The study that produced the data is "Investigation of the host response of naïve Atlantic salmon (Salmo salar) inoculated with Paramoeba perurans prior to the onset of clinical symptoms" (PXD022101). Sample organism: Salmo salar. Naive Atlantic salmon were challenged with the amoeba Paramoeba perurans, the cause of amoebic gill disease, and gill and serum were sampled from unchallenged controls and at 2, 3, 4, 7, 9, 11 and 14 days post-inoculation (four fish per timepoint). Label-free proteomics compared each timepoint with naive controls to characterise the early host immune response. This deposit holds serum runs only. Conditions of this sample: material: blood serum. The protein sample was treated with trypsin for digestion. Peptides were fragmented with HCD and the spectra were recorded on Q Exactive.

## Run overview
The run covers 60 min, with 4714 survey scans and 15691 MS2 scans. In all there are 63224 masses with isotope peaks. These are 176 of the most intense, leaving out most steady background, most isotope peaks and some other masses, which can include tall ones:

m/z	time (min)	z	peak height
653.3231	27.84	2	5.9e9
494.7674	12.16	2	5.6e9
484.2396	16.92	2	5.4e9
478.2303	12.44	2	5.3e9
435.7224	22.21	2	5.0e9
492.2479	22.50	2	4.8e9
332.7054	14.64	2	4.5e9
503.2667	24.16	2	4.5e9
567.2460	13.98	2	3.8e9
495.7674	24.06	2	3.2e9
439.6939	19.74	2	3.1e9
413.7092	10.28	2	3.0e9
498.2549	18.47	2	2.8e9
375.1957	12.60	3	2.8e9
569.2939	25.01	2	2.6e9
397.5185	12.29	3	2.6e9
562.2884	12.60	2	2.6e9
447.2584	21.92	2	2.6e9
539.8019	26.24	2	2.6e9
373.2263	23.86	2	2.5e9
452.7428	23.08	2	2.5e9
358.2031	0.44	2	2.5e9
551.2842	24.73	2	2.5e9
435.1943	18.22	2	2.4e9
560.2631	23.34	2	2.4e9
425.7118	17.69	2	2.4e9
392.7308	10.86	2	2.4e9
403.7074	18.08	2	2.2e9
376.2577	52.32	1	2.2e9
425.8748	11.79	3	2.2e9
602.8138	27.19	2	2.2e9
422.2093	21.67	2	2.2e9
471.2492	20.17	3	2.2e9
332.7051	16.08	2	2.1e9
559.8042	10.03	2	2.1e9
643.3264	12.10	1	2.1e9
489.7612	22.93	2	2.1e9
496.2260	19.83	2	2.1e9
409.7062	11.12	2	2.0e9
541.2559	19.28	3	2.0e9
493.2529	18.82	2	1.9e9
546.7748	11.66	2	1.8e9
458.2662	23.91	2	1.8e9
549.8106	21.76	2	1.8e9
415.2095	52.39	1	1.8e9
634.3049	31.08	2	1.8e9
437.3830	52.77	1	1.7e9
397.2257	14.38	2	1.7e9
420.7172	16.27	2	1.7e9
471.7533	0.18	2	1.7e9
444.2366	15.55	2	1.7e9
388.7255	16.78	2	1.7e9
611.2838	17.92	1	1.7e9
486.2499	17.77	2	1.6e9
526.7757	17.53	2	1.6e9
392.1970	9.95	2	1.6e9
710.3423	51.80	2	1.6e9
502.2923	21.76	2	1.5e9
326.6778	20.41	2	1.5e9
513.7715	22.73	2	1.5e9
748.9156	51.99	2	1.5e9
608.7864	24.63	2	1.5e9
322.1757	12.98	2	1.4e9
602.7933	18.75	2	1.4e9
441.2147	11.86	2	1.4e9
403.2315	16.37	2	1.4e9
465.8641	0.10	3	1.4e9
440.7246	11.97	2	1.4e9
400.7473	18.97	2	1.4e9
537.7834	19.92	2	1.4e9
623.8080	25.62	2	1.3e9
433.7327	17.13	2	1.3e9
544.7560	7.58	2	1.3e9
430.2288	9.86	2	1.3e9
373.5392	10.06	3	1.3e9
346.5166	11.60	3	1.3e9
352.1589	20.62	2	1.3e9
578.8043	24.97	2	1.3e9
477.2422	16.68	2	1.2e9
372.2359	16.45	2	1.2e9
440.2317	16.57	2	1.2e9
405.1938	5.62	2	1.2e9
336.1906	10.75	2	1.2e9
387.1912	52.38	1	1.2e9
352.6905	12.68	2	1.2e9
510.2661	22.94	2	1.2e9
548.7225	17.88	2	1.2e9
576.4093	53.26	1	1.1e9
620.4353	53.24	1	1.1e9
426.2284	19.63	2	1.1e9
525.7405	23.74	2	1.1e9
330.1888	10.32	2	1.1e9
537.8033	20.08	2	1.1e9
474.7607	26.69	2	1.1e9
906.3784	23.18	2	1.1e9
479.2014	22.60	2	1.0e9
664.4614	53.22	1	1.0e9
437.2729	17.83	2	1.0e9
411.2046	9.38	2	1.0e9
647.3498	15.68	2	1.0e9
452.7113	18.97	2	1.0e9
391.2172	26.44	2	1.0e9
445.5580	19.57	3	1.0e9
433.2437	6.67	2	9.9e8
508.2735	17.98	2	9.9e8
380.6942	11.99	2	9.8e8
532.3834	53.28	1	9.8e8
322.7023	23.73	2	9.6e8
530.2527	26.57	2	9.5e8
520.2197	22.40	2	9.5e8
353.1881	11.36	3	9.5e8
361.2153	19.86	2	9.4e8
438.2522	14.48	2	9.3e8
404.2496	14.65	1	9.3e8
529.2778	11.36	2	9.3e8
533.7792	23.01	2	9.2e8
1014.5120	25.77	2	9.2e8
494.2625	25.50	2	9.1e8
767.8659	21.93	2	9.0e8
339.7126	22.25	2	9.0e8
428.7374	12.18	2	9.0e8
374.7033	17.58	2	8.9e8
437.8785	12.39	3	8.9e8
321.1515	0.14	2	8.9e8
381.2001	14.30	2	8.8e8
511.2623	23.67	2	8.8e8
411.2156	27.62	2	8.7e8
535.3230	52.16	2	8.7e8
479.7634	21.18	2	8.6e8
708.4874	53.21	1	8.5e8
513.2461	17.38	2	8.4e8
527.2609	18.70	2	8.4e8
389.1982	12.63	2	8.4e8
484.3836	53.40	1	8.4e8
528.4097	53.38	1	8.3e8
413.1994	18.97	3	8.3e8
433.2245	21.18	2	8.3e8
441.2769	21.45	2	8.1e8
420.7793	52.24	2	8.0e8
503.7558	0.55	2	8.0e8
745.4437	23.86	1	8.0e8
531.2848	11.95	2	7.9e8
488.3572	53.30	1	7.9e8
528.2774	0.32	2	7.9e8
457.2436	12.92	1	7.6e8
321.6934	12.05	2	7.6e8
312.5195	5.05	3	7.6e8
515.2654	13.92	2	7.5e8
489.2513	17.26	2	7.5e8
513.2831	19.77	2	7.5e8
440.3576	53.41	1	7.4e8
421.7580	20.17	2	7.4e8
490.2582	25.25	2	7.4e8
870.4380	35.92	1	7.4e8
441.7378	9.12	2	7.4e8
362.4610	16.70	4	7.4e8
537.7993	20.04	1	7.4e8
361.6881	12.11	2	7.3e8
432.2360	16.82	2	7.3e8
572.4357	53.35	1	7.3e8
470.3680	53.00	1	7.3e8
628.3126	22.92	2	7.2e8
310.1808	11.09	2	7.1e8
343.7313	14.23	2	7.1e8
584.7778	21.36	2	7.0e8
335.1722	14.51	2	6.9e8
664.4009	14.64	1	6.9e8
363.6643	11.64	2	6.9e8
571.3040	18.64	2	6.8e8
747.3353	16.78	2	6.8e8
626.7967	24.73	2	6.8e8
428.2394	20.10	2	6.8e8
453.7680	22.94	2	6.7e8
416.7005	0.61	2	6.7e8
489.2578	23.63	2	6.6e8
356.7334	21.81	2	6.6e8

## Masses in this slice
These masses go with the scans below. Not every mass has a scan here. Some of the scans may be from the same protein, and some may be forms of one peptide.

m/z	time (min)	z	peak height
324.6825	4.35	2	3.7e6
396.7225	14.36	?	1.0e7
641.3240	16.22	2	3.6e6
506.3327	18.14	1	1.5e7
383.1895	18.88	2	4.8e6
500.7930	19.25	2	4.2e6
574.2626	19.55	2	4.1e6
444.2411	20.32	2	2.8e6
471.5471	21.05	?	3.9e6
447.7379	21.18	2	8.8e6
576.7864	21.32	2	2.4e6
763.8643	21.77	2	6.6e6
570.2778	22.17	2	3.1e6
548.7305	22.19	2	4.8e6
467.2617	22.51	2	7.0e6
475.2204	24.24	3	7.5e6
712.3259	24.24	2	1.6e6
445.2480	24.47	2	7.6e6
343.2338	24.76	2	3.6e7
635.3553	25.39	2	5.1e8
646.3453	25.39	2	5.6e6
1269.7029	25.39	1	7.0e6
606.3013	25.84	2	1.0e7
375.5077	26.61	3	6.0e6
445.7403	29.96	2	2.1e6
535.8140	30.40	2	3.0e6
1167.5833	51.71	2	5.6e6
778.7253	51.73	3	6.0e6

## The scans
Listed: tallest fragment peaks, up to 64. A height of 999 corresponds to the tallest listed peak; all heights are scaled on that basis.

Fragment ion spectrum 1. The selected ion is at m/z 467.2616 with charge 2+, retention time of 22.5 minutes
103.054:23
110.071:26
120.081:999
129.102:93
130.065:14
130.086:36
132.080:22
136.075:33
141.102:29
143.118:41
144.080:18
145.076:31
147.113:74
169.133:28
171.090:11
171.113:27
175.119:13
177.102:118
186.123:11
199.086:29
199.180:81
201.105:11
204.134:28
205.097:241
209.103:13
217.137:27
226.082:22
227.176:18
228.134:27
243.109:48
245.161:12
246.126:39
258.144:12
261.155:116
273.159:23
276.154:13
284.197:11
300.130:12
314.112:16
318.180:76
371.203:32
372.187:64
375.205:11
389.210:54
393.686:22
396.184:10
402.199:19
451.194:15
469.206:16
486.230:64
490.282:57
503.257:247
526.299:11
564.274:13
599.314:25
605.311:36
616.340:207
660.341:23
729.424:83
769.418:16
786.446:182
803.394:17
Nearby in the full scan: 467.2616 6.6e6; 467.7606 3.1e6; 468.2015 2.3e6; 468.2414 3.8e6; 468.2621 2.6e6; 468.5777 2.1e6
Peak labels: 147.11 y(1) | 204.13 y(2) | 261.16 y(3) | 389.21 y(4) | 503.26 y(5) | 616.34 y(6) | 729.42 y(7) | 786.45 y(8) | 205.10 b(2) | 318.18 b(3) | 129.10 y(1)-H2O | 130.09 y(1)-NH3 | 186.12 y(2)-H2O | 371.20 y(4)-H2O | 372.19 y(4)-NH3 | 486.23 y(5)-NH3 | 599.31 y(6)-NH3 | 769.42 y(8)-NH3 | 177.10 a(2) | 143.12 int(GL-CO) | 171.11 int(GL) | 199.18 int(LI-CO) | 227.18 int(LI) | 228.13 int(IN) | 243.11 int(NQ) | 284.20 int(GLI) | 300.13 int(NQG) | 120.08 imm. F
Sequence: FGLINQGGK
ID confidence: very high
Source protein: Complement C4 (LOC106612870, A0A1S3T028)

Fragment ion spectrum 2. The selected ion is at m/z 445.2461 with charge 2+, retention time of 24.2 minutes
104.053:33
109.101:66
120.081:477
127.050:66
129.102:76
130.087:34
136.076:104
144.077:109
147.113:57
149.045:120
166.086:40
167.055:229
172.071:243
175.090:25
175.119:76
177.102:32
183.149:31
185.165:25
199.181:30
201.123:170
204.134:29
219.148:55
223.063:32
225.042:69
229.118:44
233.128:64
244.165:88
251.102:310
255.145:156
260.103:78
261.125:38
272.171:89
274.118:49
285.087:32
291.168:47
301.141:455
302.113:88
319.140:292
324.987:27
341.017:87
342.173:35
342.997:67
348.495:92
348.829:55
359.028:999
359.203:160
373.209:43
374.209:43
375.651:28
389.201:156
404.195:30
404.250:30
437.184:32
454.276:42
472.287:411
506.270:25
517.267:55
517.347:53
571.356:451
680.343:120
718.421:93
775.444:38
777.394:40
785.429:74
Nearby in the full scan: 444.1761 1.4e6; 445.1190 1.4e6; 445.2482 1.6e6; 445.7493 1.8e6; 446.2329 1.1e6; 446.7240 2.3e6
Peak labels: 175.12 y(1) | 272.17 y(2) | 359.20 y(3) | 472.29 y(4) | 571.36 y(5) | 718.42 y(6) | 775.44 y(7) | 172.07 b(2) | 319.14 b(3) | 255.15 y(2)-NH3 | 342.17 y(3)-NH3 | 454.28 y(4)-H2O | 302.11 b(3)-NH3 | 144.08 a(2) | 120.08 imm. F
Sequence: NGFVLSPR
ID confidence: very high
Source protein: Complement component C7 (c7b, A0A1S3LH18)
Apparently also in the isolation window: LPYLC(+57.02)PK [z=2] - 147.11 y(1) | 244.17 y(2) | 374.21 b(3) | 404.20 y(3) | 680.34 y(5) | 777.39 y(6)

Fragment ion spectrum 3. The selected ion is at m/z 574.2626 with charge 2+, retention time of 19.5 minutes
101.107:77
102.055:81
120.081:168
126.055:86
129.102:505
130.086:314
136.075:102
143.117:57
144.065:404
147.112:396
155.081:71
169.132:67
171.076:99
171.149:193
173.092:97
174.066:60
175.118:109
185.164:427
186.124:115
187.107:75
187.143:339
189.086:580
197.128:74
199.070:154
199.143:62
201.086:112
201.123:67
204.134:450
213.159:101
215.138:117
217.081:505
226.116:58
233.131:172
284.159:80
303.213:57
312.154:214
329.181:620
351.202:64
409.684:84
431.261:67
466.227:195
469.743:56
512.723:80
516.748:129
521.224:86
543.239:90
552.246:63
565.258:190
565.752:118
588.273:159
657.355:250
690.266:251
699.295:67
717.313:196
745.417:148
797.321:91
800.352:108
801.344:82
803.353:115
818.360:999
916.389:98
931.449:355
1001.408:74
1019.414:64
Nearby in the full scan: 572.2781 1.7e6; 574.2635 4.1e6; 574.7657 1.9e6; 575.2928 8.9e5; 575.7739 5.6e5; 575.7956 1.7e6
Peak labels: 147.11 y(1) | 204.13 y(2) | 351.20 y(3) | 717.31 y(6) | 818.36 y(7) | 409.68 y(7)++ | 931.45 y(8) | 466.23 y(8)++ | 516.75 y(9)++ | 217.08 b(2) | 797.32 b(7) | 1001.41 b(9) | 129.10 y(1)-H2O | 130.09 y(1)-NH3 | 186.12 y(2)-H2O | 187.11 y(2)-NH3 | 699.30 y(6)-H2O | 800.35 y(7)-H2O | 801.34 y(7)-NH3 | 199.07 b(2)-H2O | 312.15 b(3)-H2O | 189.09 a(2) | 565.26 p-H2O++ | 565.75 p-NH3++ | 187.14 int(TI-CO) | 197.13 int(TI-H2O) | 215.14 int(TI) | 101.11 imm. K | 120.08 imm. F
Sequence: DTITEQSFGK plus a sodium ion in place of a proton (+21.982 Da), site not determined
ID confidence: high
Source protein: Sex hormone-binding globulin (shbg, A0A1S3N6W1)

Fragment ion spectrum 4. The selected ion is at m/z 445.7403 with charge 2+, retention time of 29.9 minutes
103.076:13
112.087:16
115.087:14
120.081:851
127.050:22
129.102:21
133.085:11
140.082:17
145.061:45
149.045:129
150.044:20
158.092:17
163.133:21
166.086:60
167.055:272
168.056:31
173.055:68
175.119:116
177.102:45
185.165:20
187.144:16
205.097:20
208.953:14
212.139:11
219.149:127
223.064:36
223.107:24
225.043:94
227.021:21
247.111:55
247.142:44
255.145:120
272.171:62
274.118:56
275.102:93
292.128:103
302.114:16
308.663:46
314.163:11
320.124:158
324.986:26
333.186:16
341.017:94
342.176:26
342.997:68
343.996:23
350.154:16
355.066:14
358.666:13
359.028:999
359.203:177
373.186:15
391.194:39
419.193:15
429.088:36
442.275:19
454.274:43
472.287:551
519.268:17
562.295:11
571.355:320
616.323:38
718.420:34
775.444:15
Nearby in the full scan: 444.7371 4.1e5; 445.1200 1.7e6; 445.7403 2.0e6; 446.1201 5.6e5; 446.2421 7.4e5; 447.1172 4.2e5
Relative to scan 2, the neutral mass is about 0.99 Da heavier. Recurring here: scan 2's y(1), y(2), y(3), y(4), y(5), y(6) and y(7). Shifted by that mass: that scan's b(2) to 173.06, b(3) to 320.12.
Peak labels: 175.12 y(1) | 272.17 y(2) | 359.20 y(3) | 472.29 y(4) | 571.36 y(5) | 718.42 y(6) | 775.44 y(7) | 173.06 b(2) | 320.12 b(3) | 419.19 b(4) | 158.09 y(1)-NH3 | 255.15 y(2)-NH3 | 342.18 y(3)-NH3 | 454.27 y(4)-H2O | 302.11 b(3)-H2O | 145.06 a(2) | 292.13 a(3) | 391.19 a(4) | 177.10 int(GF-CO) | 205.10 int(GF) | 219.15 int(FV-CO) | 247.14 int(FV) | 112.09 imm. R-NH3 | 120.08 imm. F
Sequence: N(+0.98)GFVLSPR
ID confidence: very high
Source protein: Complement component C7 (c7b, A0A1S3LH18)

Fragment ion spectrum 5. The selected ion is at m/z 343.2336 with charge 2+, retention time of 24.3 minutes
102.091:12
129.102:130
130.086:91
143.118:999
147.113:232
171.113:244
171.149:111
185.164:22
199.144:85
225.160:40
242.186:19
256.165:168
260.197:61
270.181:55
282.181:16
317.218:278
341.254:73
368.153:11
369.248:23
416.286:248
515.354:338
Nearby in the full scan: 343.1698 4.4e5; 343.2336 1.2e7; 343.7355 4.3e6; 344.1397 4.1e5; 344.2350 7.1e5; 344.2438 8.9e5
Peak labels: 147.11 y(1) | 260.20 y(2) | 317.22 y(3) | 416.29 y(4) | 515.35 y(5) | 171.11 b(2) | 270.18 b(3) | 369.25 b(4) | 129.10 y(1)-H2O | 130.09 y(1)-NH3 | 143.12 a(2) | 242.19 a(3) | 341.25 a(4) | 171.15 int(VV-CO) | 199.14 int(VV) | 256.17 int(VVG)
Sequence: GLVVGLK
ID confidence: moderate
Alternative assignments: GIVVGIK, very low
Source protein: Sex hormone-binding globulin (shbg, A0A1S3N6W1)

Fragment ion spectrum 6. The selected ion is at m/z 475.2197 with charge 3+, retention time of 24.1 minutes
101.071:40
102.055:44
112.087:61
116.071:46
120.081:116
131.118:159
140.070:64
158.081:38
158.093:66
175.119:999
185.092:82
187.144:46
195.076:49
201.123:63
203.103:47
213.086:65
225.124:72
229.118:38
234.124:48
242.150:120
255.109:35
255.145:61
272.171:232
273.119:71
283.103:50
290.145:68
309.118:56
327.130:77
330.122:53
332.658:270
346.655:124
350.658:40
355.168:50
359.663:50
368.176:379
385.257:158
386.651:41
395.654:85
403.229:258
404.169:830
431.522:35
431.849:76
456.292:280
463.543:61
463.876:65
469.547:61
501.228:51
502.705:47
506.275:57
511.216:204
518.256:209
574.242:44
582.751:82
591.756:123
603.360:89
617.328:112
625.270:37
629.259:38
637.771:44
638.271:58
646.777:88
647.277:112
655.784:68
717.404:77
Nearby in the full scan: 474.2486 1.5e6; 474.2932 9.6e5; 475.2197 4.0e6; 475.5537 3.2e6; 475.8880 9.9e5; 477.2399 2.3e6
Peak labels: 175.12 y(1) | 290.15 y(2) | 403.23 y(3) | 518.26 y(4) | 617.33 y(5) | 591.76 y(10)++ | 655.78 y(11)++ | 242.15 b(2) | 158.09 y(1)-NH3 | 273.12 y(2)-NH3 | 501.23 y(4)-NH3 | 582.75 y(10)-H2O++ | 646.78 y(11)-H2O++ | 647.28 y(11)-NH3++ | 225.12 b(2)-NH3 | 469.55 p-NH3+++ | 101.07 imm. Q | 112.09 imm. R-NH3
Sequence: IQVQGQDVDLDR and a calcium ion in place of two protons (+37.947 Da), position not fixed by the fragments
ID confidence: high
Source protein: Sex hormone-binding globulin (shbg, A0A1S3N6W1)

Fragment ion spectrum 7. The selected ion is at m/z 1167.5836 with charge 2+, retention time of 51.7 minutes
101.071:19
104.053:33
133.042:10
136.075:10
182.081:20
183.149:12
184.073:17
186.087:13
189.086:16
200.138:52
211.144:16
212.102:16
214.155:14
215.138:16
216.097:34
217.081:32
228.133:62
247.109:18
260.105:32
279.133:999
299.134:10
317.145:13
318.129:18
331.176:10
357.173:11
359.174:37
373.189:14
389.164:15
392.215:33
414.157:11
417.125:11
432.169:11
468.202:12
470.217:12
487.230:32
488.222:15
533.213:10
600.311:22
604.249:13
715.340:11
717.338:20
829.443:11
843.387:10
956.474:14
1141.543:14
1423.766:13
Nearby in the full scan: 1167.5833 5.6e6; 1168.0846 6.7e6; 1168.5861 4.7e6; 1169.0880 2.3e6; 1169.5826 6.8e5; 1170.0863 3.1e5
Peak labels: 182.08 y(1) | 279.13 y(2) | 392.22 y(3) | 228.13 b(2) | 359.17 b(3) | 487.23 b(4) | 600.31 b(5) | 715.34 b(6) | 843.39 b(8) | 956.47 b(9) | 1141.54 b(11) | 200.14 a(2) | 331.18 a(3) | 183.15 int(IP-CO) | 186.09 int(GQ) | 189.09 int(TS) | 211.14 int(IP) | 216.10 int(SQ) | 217.08 int(TD) | 260.11 int(MQ) | 299.13 int(TSQ-H2O) | 317.15 int(TSQ) | 318.13 int(TDT) | 357.17 int(QID) | 373.19 int(LMQ) | 389.16 int(ATDT) | 432.17 int(DTSQ) | 101.07 imm. Q | 104.05 imm. M | 136.08 imm. Y
Sequence: NLMQIDAGLGQVVATDTSQIPY
ID confidence: high
Source protein: Fish-egg lectin isoform X1 (fel, A0ABM3F1X3)

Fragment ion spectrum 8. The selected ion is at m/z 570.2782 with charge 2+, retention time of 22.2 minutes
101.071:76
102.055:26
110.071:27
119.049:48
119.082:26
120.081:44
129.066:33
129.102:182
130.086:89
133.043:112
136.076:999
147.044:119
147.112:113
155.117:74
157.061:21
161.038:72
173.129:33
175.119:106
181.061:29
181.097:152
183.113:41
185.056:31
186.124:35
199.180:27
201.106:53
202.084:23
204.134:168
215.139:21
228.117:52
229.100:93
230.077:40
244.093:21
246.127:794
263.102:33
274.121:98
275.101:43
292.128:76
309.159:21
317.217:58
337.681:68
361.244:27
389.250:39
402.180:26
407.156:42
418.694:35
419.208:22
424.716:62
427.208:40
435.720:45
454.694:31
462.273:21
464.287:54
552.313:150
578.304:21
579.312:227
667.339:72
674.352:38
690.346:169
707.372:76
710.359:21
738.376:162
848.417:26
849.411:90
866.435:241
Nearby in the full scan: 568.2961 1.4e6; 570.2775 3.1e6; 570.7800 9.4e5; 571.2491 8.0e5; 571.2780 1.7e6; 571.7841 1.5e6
Peak labels: 175.12 y(1) | 389.25 y(3) | 552.31 y(4) | 667.34 y(5) | 738.38 y(6) | 866.44 y(7) | 274.12 b(2) | 402.18 b(3) | 848.42 y(7)-H2O | 849.41 y(7)-NH3 | 424.72 y(7)-H2O++ | 133.04 a(1) | 246.13 a(2) | 215.14 int(TL) | 101.07 imm. Q | 136.08 imm. Y
Sequence: C(+57.02)IQADYTLR
ID confidence: very high
Source protein: Apolipoprotein D (LOC106590494, A0A1S3QAT7)

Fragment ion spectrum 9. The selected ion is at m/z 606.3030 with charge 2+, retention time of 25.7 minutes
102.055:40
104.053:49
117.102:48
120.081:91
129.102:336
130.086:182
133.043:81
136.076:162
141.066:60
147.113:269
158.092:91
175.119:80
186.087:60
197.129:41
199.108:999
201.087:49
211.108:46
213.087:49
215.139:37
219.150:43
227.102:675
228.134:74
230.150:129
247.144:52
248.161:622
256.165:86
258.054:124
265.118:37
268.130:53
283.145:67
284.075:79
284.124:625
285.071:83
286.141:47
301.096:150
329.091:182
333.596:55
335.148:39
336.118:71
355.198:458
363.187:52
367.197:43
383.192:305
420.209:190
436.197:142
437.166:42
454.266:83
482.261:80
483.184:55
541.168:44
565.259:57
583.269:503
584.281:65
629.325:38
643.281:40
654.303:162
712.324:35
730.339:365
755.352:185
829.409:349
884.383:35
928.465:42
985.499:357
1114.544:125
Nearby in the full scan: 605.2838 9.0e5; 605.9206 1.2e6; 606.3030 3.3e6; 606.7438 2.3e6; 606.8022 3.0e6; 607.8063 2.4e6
Peak labels: 147.11 y(1) | 248.16 y(2) | 363.19 y(3) | 420.21 y(4) | 583.27 y(5) | 730.34 y(6) | 829.41 y(7) | 985.50 y(9) | 1114.54 y(10) | 227.10 b(2) | 284.12 b(3) | 383.19 b(4) | 482.26 b(5) | 629.33 b(6) | 129.10 y(1)-H2O | 130.09 y(1)-NH3 | 230.15 y(2)-H2O | 565.26 y(5)-H2O | 712.32 y(6)-H2O | 199.11 a(2) | 355.20 a(4) | 454.27 a(5) | 219.15 int(VF-CO) | 247.14 int(VF) | 256.17 int(GVV) | 268.13 int(EGV-H2O) | 286.14 int(EGV) | 336.12 int(YGD) | 437.17 int(YGDT) | 483.18 int(FYGD) | 102.06 imm. E | 120.08 imm. F | 136.08 imm. Y
Sequence: PEGVVFYGDTK
ID confidence: very high
Source protein: Sex hormone-binding globulin (shbg, A0A1S3N6W1)

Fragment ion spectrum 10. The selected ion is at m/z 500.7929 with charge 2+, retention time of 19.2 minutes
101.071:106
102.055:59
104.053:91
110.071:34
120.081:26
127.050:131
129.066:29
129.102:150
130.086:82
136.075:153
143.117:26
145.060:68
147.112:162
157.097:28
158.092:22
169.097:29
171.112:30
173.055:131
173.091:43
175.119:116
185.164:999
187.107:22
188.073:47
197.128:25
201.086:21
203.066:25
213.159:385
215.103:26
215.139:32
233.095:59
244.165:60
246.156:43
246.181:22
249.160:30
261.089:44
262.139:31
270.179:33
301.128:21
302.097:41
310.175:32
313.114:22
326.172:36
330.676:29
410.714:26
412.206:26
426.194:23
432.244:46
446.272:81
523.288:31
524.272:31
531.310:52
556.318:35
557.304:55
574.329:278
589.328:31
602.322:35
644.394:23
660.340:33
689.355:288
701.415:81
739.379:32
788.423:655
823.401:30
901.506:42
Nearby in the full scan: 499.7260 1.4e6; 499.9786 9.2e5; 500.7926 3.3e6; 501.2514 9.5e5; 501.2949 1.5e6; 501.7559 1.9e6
Peak labels: 175.12 y(1) | 246.16 y(2) | 446.27 y(4) | 574.33 y(5) | 689.36 y(6) | 788.42 y(7) | 901.51 y(8) | 213.16 b(2) | 158.09 y(1)-NH3 | 556.32 y(5)-H2O | 557.30 y(5)-NH3 | 185.16 a(2) | 187.11 int(VD-CO) | 215.10 int(VD) | 101.07 imm. Q
Sequence: VIVDQSIAR
ID confidence: very high
Source protein: Collagen alpha-3(VI) chain isoform X1 (LOC106586061, A0ABM3DYG7)

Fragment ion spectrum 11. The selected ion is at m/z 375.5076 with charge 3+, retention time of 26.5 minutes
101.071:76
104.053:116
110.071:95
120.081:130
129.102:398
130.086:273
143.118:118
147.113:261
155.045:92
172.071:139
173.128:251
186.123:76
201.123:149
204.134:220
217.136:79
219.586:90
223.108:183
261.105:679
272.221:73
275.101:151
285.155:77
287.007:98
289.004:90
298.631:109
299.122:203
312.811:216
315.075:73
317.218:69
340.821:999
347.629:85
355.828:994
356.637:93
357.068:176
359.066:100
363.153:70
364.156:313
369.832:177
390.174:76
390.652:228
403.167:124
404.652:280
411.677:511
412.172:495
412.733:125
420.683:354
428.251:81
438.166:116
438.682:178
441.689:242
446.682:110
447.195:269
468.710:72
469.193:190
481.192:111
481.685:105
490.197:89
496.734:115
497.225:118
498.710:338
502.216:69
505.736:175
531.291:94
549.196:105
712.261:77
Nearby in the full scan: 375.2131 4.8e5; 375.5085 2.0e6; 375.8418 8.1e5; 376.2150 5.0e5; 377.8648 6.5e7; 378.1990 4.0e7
Peak labels: 147.11 y(1) | 204.13 y(2) | 317.22 y(3) | 420.68 y(7)++ | 505.74 y(9)++ | 172.07 b(2) | 285.16 b(3) | 549.20 b(5) | 129.10 y(1)-H2O | 130.09 y(1)-NH3 | 186.12 y(2)-H2O | 428.25 y(4)-NH3 | 363.15 y(6)-H2O++ | 411.68 y(7)-H2O++ | 412.17 y(7)-NH3++ | 468.71 y(8)-NH3++ | 496.73 y(9)-H2O++ | 497.23 y(9)-NH3++ | 155.05 b(2)-NH3 | 369.83 p-NH3+++ | 101.07 imm. Q | 104.05 imm. M
Sequence: NGIPEMQIGK with a calcium ion in place of two protons (+37.947 Da); the site is not settled
ID confidence: high
Source protein: Sex hormone-binding globulin (shbg, A0A1S3N6W1)

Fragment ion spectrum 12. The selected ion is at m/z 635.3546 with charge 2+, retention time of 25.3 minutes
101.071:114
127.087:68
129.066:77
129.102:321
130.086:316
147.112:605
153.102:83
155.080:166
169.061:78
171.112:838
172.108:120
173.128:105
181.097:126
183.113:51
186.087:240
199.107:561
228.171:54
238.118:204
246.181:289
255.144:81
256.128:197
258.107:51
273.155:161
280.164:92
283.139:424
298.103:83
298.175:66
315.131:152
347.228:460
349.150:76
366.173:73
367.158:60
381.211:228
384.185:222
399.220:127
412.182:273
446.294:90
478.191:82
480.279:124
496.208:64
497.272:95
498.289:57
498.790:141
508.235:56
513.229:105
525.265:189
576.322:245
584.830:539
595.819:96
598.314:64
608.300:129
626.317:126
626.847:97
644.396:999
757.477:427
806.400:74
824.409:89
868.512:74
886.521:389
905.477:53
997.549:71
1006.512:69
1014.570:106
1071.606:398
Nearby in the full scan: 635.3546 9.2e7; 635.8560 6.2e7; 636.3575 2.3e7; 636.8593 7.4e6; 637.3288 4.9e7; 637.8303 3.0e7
Peak labels: 147.11 y(1) | 246.18 y(2) | 347.23 y(3) | 446.29 y(4) | 644.40 y(6) | 757.48 y(7) | 886.52 y(8) | 1014.57 y(9) | 1071.61 y(10) | 584.83 y(11)++ | 199.11 b(2) | 256.13 b(3) | 384.19 b(4) | 513.23 b(5) | 626.32 b(6) | 824.41 b(8) | 129.10 y(1)-H2O | 130.09 y(1)-NH3 | 228.17 y(2)-H2O | 868.51 y(8)-H2O | 997.55 y(9)-NH3 | 498.79 y(9)-H2O++ | 576.32 y(11)-NH3++ | 181.10 b(2)-H2O | 238.12 b(3)-H2O | 366.17 b(4)-H2O | 367.16 b(4)-NH3 | 608.30 b(6)-H2O | 806.40 b(8)-H2O | 905.48 b(9)-H2O | 1006.51 b(10)-H2O | 171.11 a(2) | 598.31 a(6) | 626.85 p-NH3++ | 127.09 int(PG-CO) | 155.08 int(PG) | 186.09 int(GQ) | 258.11 int(QE) | 280.16 int(PTV-H2O) | 283.14 int(PGQ) | 298.18 int(PTV) | 315.13 int(GQE) | 399.22 int(PTVT) | 412.18 int(PGQE) | 498.29 int(PTVTV) | 525.27 int(PGQEL) | 101.07 imm. Q
Sequence: TPGQELPTVTVK
ID confidence: very high
Source protein: Sex hormone-binding globulin (shbg, A0A1S3N6W1)

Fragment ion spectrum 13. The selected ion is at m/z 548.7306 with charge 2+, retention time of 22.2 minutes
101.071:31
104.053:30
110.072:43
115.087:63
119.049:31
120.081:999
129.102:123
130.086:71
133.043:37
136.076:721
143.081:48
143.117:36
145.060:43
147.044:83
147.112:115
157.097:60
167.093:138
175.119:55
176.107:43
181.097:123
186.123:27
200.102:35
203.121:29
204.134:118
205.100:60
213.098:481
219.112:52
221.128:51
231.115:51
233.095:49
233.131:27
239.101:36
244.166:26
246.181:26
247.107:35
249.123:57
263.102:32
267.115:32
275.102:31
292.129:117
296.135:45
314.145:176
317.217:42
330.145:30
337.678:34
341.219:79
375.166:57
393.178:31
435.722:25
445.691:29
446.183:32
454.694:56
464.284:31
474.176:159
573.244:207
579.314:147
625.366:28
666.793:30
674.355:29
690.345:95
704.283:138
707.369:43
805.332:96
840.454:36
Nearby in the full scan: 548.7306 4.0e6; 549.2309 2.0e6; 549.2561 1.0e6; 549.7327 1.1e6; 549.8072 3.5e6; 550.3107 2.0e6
Peak labels: 213.10 y(1) | 314.15 y(2) | 474.18 y(3) | 573.24 y(4) | 704.28 y(5) | 805.33 y(6) | 145.06 b(2) | 292.13 b(3) | 393.18 b(4) | 296.14 y(2)-H2O | 375.17 b(4)-H2O | 203.12 int(MV-CO) | 205.10 int(TM-CO) | 221.13 int(FT-CO) | 231.12 int(MV) | 233.10 int(TM) | 249.12 int(FT) | 104.05 imm. M | 110.07 imm. H | 120.08 imm. F | 133.04 imm. C(cam)
Sequence: SGFTMVC(+57.02)TH(+57.02)
ID confidence: high
Source protein: Fish-egg lectin isoform X1 (fel, A0ABM3F1X3)

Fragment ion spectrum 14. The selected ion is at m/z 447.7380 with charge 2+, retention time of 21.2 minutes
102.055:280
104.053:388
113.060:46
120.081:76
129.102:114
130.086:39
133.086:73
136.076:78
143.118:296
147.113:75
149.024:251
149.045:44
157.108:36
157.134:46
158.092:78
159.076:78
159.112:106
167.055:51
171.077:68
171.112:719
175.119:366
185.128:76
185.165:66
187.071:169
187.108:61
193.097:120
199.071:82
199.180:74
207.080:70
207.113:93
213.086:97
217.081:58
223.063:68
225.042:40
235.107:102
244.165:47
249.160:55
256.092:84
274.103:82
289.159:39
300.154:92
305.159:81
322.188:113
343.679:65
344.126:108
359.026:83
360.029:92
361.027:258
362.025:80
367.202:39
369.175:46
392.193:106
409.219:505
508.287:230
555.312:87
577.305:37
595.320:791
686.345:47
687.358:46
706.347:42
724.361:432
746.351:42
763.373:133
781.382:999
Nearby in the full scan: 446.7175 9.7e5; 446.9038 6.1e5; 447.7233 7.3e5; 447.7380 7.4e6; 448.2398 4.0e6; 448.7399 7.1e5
Peak labels: 175.12 y(1) | 322.19 y(2) | 409.22 y(3) | 508.29 y(4) | 595.32 y(5) | 724.36 y(6) | 781.38 y(7) | 171.11 b(2) | 300.15 b(3) | 157.11 y(1)-H2O | 158.09 y(1)-NH3 | 305.16 y(2)-NH3 | 392.19 y(3)-NH3 | 577.31 y(5)-H2O | 289.16 y(5)-H2O++ | 706.35 y(6)-H2O | 763.37 y(7)-H2O | 369.18 b(4)-H2O | 143.12 a(2) | 159.08 int(GE-CO) | 159.11 int(SV-CO) | 187.07 int(GE) | 187.11 int(SV) | 199.07 int(ES-H2O) | 207.11 int(SF-CO) | 217.08 int(ES) | 235.11 int(SF) | 256.09 int(GES-H2O) | 274.10 int(GES) | 102.06 imm. E | 120.08 imm. F
Sequence: LGESVSFR
ID confidence: very high
Source protein: Basement membrane-specific heparan sulfate proteoglycan core protein (LOC106592278, A0ABM3CJF6)

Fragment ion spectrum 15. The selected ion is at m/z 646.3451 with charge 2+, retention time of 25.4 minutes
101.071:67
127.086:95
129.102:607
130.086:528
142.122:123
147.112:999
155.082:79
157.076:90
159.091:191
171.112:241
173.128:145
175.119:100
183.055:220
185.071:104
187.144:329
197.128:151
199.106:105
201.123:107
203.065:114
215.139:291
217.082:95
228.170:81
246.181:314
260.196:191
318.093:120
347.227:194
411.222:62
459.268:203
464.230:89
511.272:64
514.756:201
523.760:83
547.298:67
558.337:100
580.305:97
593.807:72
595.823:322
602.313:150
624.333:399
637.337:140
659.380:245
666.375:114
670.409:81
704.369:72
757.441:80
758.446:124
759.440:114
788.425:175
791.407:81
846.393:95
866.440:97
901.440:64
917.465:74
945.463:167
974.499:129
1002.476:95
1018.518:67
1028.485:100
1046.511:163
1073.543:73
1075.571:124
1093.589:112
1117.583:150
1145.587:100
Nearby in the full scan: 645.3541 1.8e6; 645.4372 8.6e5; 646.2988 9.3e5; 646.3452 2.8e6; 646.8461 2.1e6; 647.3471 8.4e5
Compared with scan 12, the neutral mass is about 21.98 Da heavier. Shared peaks include scan 12's b(2), y(1), y(2) and y(3). Moved by the same mass, divided by the ion's charge: scan 12's b(8) to 846.39, y(10) to 1093.59, y(11)++ to 595.82.
Peak labels: 147.11 y(1) | 246.18 y(2) | 347.23 y(3) | 1093.59 y(10) | 547.30 y(10)++ | 595.82 y(11)++ | 199.11 b(2) | 846.39 b(8) | 945.46 b(9) | 1046.51 b(10) | 1145.59 b(11) | 129.10 y(1)-H2O | 130.09 y(1)-NH3 | 228.17 y(2)-H2O | 1075.57 y(10)-H2O | 171.11 a(2) | 917.47 a(9) | 1018.52 a(10) | 1117.58 a(11) | 637.34 p-H2O++ | 101.07 imm. Q
Sequence: TPGQELPTVTVK and a sodium ion in place of a proton (+21.982 Da), position not fixed by the fragments
ID confidence: high
Source protein: Sex hormone-binding globulin (shbg, A0A1S3N6W1)

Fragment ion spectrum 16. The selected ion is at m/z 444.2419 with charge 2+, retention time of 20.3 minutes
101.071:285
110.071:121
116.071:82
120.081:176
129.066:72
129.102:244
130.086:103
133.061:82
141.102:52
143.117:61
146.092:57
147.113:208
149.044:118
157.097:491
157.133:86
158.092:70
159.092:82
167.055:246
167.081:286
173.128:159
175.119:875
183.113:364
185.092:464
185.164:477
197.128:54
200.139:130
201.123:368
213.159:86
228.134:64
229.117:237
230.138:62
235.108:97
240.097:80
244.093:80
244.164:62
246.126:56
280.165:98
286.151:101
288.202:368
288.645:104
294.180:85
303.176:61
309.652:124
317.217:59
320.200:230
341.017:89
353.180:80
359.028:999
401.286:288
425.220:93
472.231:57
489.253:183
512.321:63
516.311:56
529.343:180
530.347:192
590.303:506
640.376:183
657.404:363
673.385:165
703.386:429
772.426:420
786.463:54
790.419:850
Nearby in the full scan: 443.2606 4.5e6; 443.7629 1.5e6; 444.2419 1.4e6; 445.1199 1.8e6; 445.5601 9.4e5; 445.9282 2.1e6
Peak labels: 175.12 y(1) | 303.18 y(2) | 489.25 y(3) | 590.30 y(4) | 703.39 y(5) | 790.42 y(6) | 185.09 b(2) | 158.09 y(1)-NH3 | 286.15 y(2)-NH3 | 472.23 y(3)-NH3 | 167.08 b(2)-H2O | 280.17 b(3)-H2O | 157.10 a(2) | 101.07 imm. Q | 159.09 imm. W
Sequence: PSITWQR
ID confidence: very high
Source protein: Basement membrane-specific heparan sulfate proteoglycan core protein (LOC106592278, A0ABM3CJF6)

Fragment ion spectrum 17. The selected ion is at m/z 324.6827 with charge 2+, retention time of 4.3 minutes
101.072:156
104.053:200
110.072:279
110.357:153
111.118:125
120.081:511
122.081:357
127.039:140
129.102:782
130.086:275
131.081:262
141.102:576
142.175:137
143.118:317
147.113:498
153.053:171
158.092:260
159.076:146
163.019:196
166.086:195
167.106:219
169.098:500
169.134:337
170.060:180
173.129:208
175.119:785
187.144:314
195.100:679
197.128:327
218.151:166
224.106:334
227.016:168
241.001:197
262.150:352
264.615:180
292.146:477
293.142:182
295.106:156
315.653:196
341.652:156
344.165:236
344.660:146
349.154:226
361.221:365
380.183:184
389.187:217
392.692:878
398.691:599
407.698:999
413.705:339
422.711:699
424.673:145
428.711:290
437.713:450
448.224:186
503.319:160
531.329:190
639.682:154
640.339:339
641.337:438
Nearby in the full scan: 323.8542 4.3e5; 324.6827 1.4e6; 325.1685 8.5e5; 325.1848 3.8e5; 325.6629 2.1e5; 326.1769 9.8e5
Peak labels: -
Sequence: none found

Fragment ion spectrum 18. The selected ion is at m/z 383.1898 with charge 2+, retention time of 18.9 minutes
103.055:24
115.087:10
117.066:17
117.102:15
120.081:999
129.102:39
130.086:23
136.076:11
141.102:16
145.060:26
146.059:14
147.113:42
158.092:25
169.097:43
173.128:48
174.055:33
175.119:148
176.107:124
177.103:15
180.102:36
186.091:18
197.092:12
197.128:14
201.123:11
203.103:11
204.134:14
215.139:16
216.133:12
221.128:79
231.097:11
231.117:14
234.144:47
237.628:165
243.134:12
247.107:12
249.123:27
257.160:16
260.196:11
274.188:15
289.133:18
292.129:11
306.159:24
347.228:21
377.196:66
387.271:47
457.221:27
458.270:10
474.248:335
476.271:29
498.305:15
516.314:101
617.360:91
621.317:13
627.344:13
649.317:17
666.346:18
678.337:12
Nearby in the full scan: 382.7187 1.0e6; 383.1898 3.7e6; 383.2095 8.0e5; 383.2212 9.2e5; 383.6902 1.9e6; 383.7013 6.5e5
Peak labels: 175.12 y(1) | 306.16 y(2) | 377.20 y(3) | 474.25 y(4) | 237.63 y(4)++ | 621.32 y(5) | 678.34 y(6) | 145.06 b(2) | 292.13 b(3) | 158.09 y(1)-NH3 | 289.13 y(2)-NH3 | 457.22 y(4)-NH3 | 117.07 a(2) | 141.10 int(PA-CO) | 169.10 int(PA) | 120.08 imm. F
Sequence: SGFPAMR
ID confidence: very high
Source protein: Collagen alpha-3(VI) chain isoform X1 (LOC106586061, A0ABM3DYG7)

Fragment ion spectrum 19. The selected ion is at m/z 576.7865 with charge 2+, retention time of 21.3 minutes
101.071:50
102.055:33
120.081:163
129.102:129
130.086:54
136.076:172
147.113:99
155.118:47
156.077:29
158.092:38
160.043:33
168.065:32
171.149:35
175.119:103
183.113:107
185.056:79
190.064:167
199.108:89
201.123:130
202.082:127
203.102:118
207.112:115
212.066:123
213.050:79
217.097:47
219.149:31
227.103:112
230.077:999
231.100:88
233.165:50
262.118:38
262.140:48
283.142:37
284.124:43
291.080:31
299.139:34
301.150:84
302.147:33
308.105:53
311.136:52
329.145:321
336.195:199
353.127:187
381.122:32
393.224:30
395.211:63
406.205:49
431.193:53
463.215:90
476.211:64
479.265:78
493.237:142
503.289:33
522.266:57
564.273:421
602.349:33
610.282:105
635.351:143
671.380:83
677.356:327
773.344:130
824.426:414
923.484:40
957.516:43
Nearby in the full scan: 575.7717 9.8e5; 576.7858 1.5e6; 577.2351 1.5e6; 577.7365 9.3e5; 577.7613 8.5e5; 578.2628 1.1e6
Peak labels: 175.12 y(1) | 406.21 y(4) | 493.24 y(5) | 564.27 y(6) | 677.36 y(7) | 824.43 y(8) | 230.08 b(2) | 329.15 b(3) | 476.21 b(4) | 158.09 y(1)-NH3 | 302.15 y(3)-NH3 | 212.07 b(2)-H2O | 213.05 b(2)-NH3 | 311.14 b(3)-H2O | 202.08 a(2) | 301.15 a(3) | 120.08 imm. F
Sequence: DNVFIASSGSR
ID confidence: very high
Source protein: Collagen alpha-3(VI) chain isoform X1 (LOC106586061, A0ABM3DYG7)

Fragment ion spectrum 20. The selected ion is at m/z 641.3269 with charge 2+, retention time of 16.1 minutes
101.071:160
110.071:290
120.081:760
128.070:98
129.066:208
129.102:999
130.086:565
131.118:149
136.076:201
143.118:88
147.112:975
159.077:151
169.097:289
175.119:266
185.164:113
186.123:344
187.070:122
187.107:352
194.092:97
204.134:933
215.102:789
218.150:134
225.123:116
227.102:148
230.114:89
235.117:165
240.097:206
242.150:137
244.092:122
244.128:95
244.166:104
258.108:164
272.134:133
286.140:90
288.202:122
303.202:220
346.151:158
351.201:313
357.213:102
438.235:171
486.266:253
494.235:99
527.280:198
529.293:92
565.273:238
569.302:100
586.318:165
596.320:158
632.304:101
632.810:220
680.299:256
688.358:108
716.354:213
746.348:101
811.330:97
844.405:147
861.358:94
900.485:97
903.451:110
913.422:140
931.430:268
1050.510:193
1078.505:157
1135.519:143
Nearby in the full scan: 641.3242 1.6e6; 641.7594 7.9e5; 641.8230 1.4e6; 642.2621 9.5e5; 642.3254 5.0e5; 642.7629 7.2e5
Against scan 3, the neutral mass is about 134.13 Da heavier. Shared peaks include that scan's y(1), y(2) and y(3). Shifted by that mass: that scan's b(7) to 931.43 (b(8) here), b(9) to 1135.52 (b(10) here).
Peak labels: 147.11 y(1) | 204.13 y(2) | 351.20 y(3) | 438.24 y(4) | 272.13 b(2) | 486.27 b(4) | 716.35 b(6) | 844.41 b(7) | 931.43 b(8) | 1078.51 b(9) | 1135.52 b(10) | 129.10 y(1)-H2O | 130.09 y(1)-NH3 | 186.12 y(2)-H2O | 187.11 y(2)-NH3 | 569.30 b(5)-H2O | 913.42 b(8)-H2O | 688.36 a(6) | 903.45 a(8) | 1050.51 a(9) | 632.81 p-NH3++ | 230.11 int(EQ-CO) | 240.10 int(EQ-H2O) | 258.11 int(EQ) | 101.07 imm. Q | 120.08 imm. F
Sequence: RDTITEQSFGK
ID confidence: very high
Source protein: Sex hormone-binding globulin (shbg, A0A1S3N6W1)

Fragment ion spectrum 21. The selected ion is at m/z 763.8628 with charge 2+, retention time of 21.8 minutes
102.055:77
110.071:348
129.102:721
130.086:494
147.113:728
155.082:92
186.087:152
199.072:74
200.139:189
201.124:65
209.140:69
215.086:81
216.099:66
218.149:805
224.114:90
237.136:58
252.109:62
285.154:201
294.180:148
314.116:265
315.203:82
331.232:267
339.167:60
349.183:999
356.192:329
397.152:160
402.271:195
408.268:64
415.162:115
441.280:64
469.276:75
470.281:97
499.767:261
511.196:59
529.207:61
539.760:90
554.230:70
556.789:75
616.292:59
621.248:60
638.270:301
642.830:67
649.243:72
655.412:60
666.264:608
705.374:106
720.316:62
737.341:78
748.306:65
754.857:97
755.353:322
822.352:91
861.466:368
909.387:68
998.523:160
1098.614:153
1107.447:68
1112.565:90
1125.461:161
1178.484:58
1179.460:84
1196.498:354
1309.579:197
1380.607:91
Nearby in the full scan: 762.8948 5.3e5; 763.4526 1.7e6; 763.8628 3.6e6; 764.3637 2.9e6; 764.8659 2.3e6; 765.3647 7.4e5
Peak labels: 147.11 y(1) | 218.15 y(2) | 331.23 y(3) | 402.27 y(4) | 705.37 y(7) | 861.47 y(9) | 998.52 y(10) | 499.77 y(10)++ | 1112.57 y(11) | 556.79 y(11)++ | 642.83 y(13)++ | 314.12 b(3) | 415.16 b(4) | 529.21 b(5) | 666.26 b(6) | 822.35 b(8) | 909.39 b(9) | 1125.46 b(11) | 1196.50 b(12) | 1309.58 b(13) | 1380.61 b(14) | 129.10 y(1)-H2O | 130.09 y(1)-NH3 | 200.14 y(2)-H2O | 201.12 y(2)-NH3 | 397.15 b(4)-H2O | 511.20 b(5)-H2O | 649.24 b(6)-NH3 | 748.31 b(7)-NH3 | 1107.45 b(11)-H2O | 554.23 b(11)-H2O++ | 1178.48 b(12)-H2O | 1179.46 b(12)-NH3 | 215.09 a(2) | 638.27 a(6) | 754.86 p-H2O++ | 755.35 p-NH3++ | 209.14 int(HV-CO) | 216.10 int(TN) | 224.11 int(NH-CO) | 237.14 int(HV) | 252.11 int(NH) | 102.06 imm. E | 110.07 imm. H
Sequence: C(+39.99)VATNHVGSSEALAK
ID confidence: moderate
Source protein: Basement membrane-specific heparan sulfate proteoglycan core protein (LOC106592278, A0ABM3CJF6), if the peptide is right

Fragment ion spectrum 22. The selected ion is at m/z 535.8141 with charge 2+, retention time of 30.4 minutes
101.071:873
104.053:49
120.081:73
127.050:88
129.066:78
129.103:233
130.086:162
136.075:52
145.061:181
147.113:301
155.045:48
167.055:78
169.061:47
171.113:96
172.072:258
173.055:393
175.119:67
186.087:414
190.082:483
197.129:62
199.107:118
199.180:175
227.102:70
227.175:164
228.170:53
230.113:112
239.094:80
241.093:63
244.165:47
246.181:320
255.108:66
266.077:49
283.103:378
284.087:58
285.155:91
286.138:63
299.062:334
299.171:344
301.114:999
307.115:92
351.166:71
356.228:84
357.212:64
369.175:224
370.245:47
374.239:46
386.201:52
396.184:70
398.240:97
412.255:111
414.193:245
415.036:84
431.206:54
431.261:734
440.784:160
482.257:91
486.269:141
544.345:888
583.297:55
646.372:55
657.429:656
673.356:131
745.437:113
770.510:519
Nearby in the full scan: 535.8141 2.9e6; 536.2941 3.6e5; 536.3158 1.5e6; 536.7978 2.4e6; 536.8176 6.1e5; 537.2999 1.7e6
Peak labels: 147.11 y(1) | 246.18 y(2) | 374.24 y(3) | 431.26 y(4) | 544.35 y(5) | 657.43 y(6) | 770.51 y(7) | 173.06 b(2) | 301.11 b(3) | 414.19 b(4) | 129.10 y(1)-H2O | 130.09 y(1)-NH3 | 228.17 y(2)-H2O | 356.23 y(3)-H2O | 357.21 y(3)-NH3 | 155.05 b(2)-H2O | 283.10 b(3)-H2O | 284.09 b(3)-NH3 | 396.18 b(4)-H2O | 145.06 a(2) | 386.20 a(4) | 171.11 int(IG) | 186.09 int(GQ) | 199.18 int(LL-CO) | 227.18 int(LL) | 285.16 int(GQV) | 299.17 int(GQL) | 398.24 int(IGQV) | 412.26 int(GQLL) | 101.07 imm. Q
Sequence: DGQLLIGQVK
ID confidence: very high
Source protein: Basement membrane-specific heparan sulfate proteoglycan core protein (LOC106592278, A0ABM3CJF6)

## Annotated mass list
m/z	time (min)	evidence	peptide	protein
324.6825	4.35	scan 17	no label	-
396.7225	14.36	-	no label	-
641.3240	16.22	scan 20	RDTITEQSFGK	shbg
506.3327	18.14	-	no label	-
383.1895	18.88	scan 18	SGFPAMR	Collagen alpha-3(VI) chain isoform X1 (A0ABM3DYG7)
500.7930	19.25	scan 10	VIVDQSIAR	Collagen alpha-3(VI) chain isoform X1 (A0ABM3DYG7)
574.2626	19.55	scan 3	DTITEQSFGK plus a sodium ion in place of a proton (+21.982 Da), site not determined	shbg
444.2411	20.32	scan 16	PSITWQR	Basement membrane-specific heparan sulfate proteoglycan core protein (A0ABM3CJF6)
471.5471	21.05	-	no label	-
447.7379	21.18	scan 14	LGESVSFR	Basement membrane-specific heparan sulfate proteoglycan core protein (A0ABM3CJF6)
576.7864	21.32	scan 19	DNVFIASSGSR	Collagen alpha-3(VI) chain isoform X1 (A0ABM3DYG7)
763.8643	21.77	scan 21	C(+39.99)VATNHVGSSEALAK (uncertain)	Basement membrane-specific heparan sulfate proteoglycan core protein (A0ABM3CJF6), if the peptide is right
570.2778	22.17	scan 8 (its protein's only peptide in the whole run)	C(+57.02)IQADYTLR	Apolipoprotein D (A0A1S3QAT7) (rests on one peptide)
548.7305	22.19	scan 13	SGFTMVC(+57.02)TH(+57.02)	fel
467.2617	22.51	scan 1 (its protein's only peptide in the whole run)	FGLINQGGK	Complement C4 (A0A1S3T028) (rests on one peptide)
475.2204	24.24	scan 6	IQVQGQDVDLDR with a calcium ion in place of two protons (+37.947 Da); the site is not settled	shbg
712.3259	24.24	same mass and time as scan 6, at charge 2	IQVQGQDVDLDR with a calcium ion in place of two protons (+37.947 Da) (unlocalised)	shbg
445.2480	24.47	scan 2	NGFVLSPR	c7b
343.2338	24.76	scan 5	GLVVGLK (I or L uncertain)	shbg
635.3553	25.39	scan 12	TPGQELPTVTVK	shbg
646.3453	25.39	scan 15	TPGQELPTVTVK with a sodium ion in place of a proton (+21.982 Da) (unlocalised)	shbg
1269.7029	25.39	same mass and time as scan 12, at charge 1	TPGQELPTVTVK	shbg
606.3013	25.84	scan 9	PEGVVFYGDTK	shbg
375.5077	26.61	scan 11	NGIPEMQIGK and a calcium ion in place of two protons (+37.947 Da), position not fixed by the fragments	shbg
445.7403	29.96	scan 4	N(+0.98)GFVLSPR	c7b
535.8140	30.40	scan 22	DGQLLIGQVK	Basement membrane-specific heparan sulfate proteoglycan core protein (A0ABM3CJF6)
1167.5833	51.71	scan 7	NLMQIDAGLGQVVATDTSQIPY	fel
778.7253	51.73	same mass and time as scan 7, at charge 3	NLMQIDAGLGQVVATDTSQIPY	fel

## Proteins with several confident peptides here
- Scans 3, 5, 6, 9, 11, 12, 15 and 20: 7 peptides of Sex hormone-binding globulin (shbg, A0A1S3N6W1). These scans cover residues 79-89, 101-110, 149-155, 269-280, 295-305 and 369-380 of its 397 residues.
- Scans 7 and 13: 2 peptides of Fish-egg lectin isoform X1 (fel, A0ABM3F1X3). These scans cover residues 30-51 and 247-255 of its 255 residues.
- Scans 10, 18 and 19: 3 peptides of Collagen alpha-3(VI) chain isoform X1 (LOC106586061, A0ABM3DYG7). These scans cover residues 372-380, 470-480 and 599-605 of its 5490 residues.
- Scans 14, 16 and 22: 3 peptides of Basement membrane-specific heparan sulfate proteoglycan core protein (LOC106592278, A0ABM3CJF6). These scans cover residues 35-42, 143-149 and 347-356 of its 384 residues. Scan 21 may belong here too.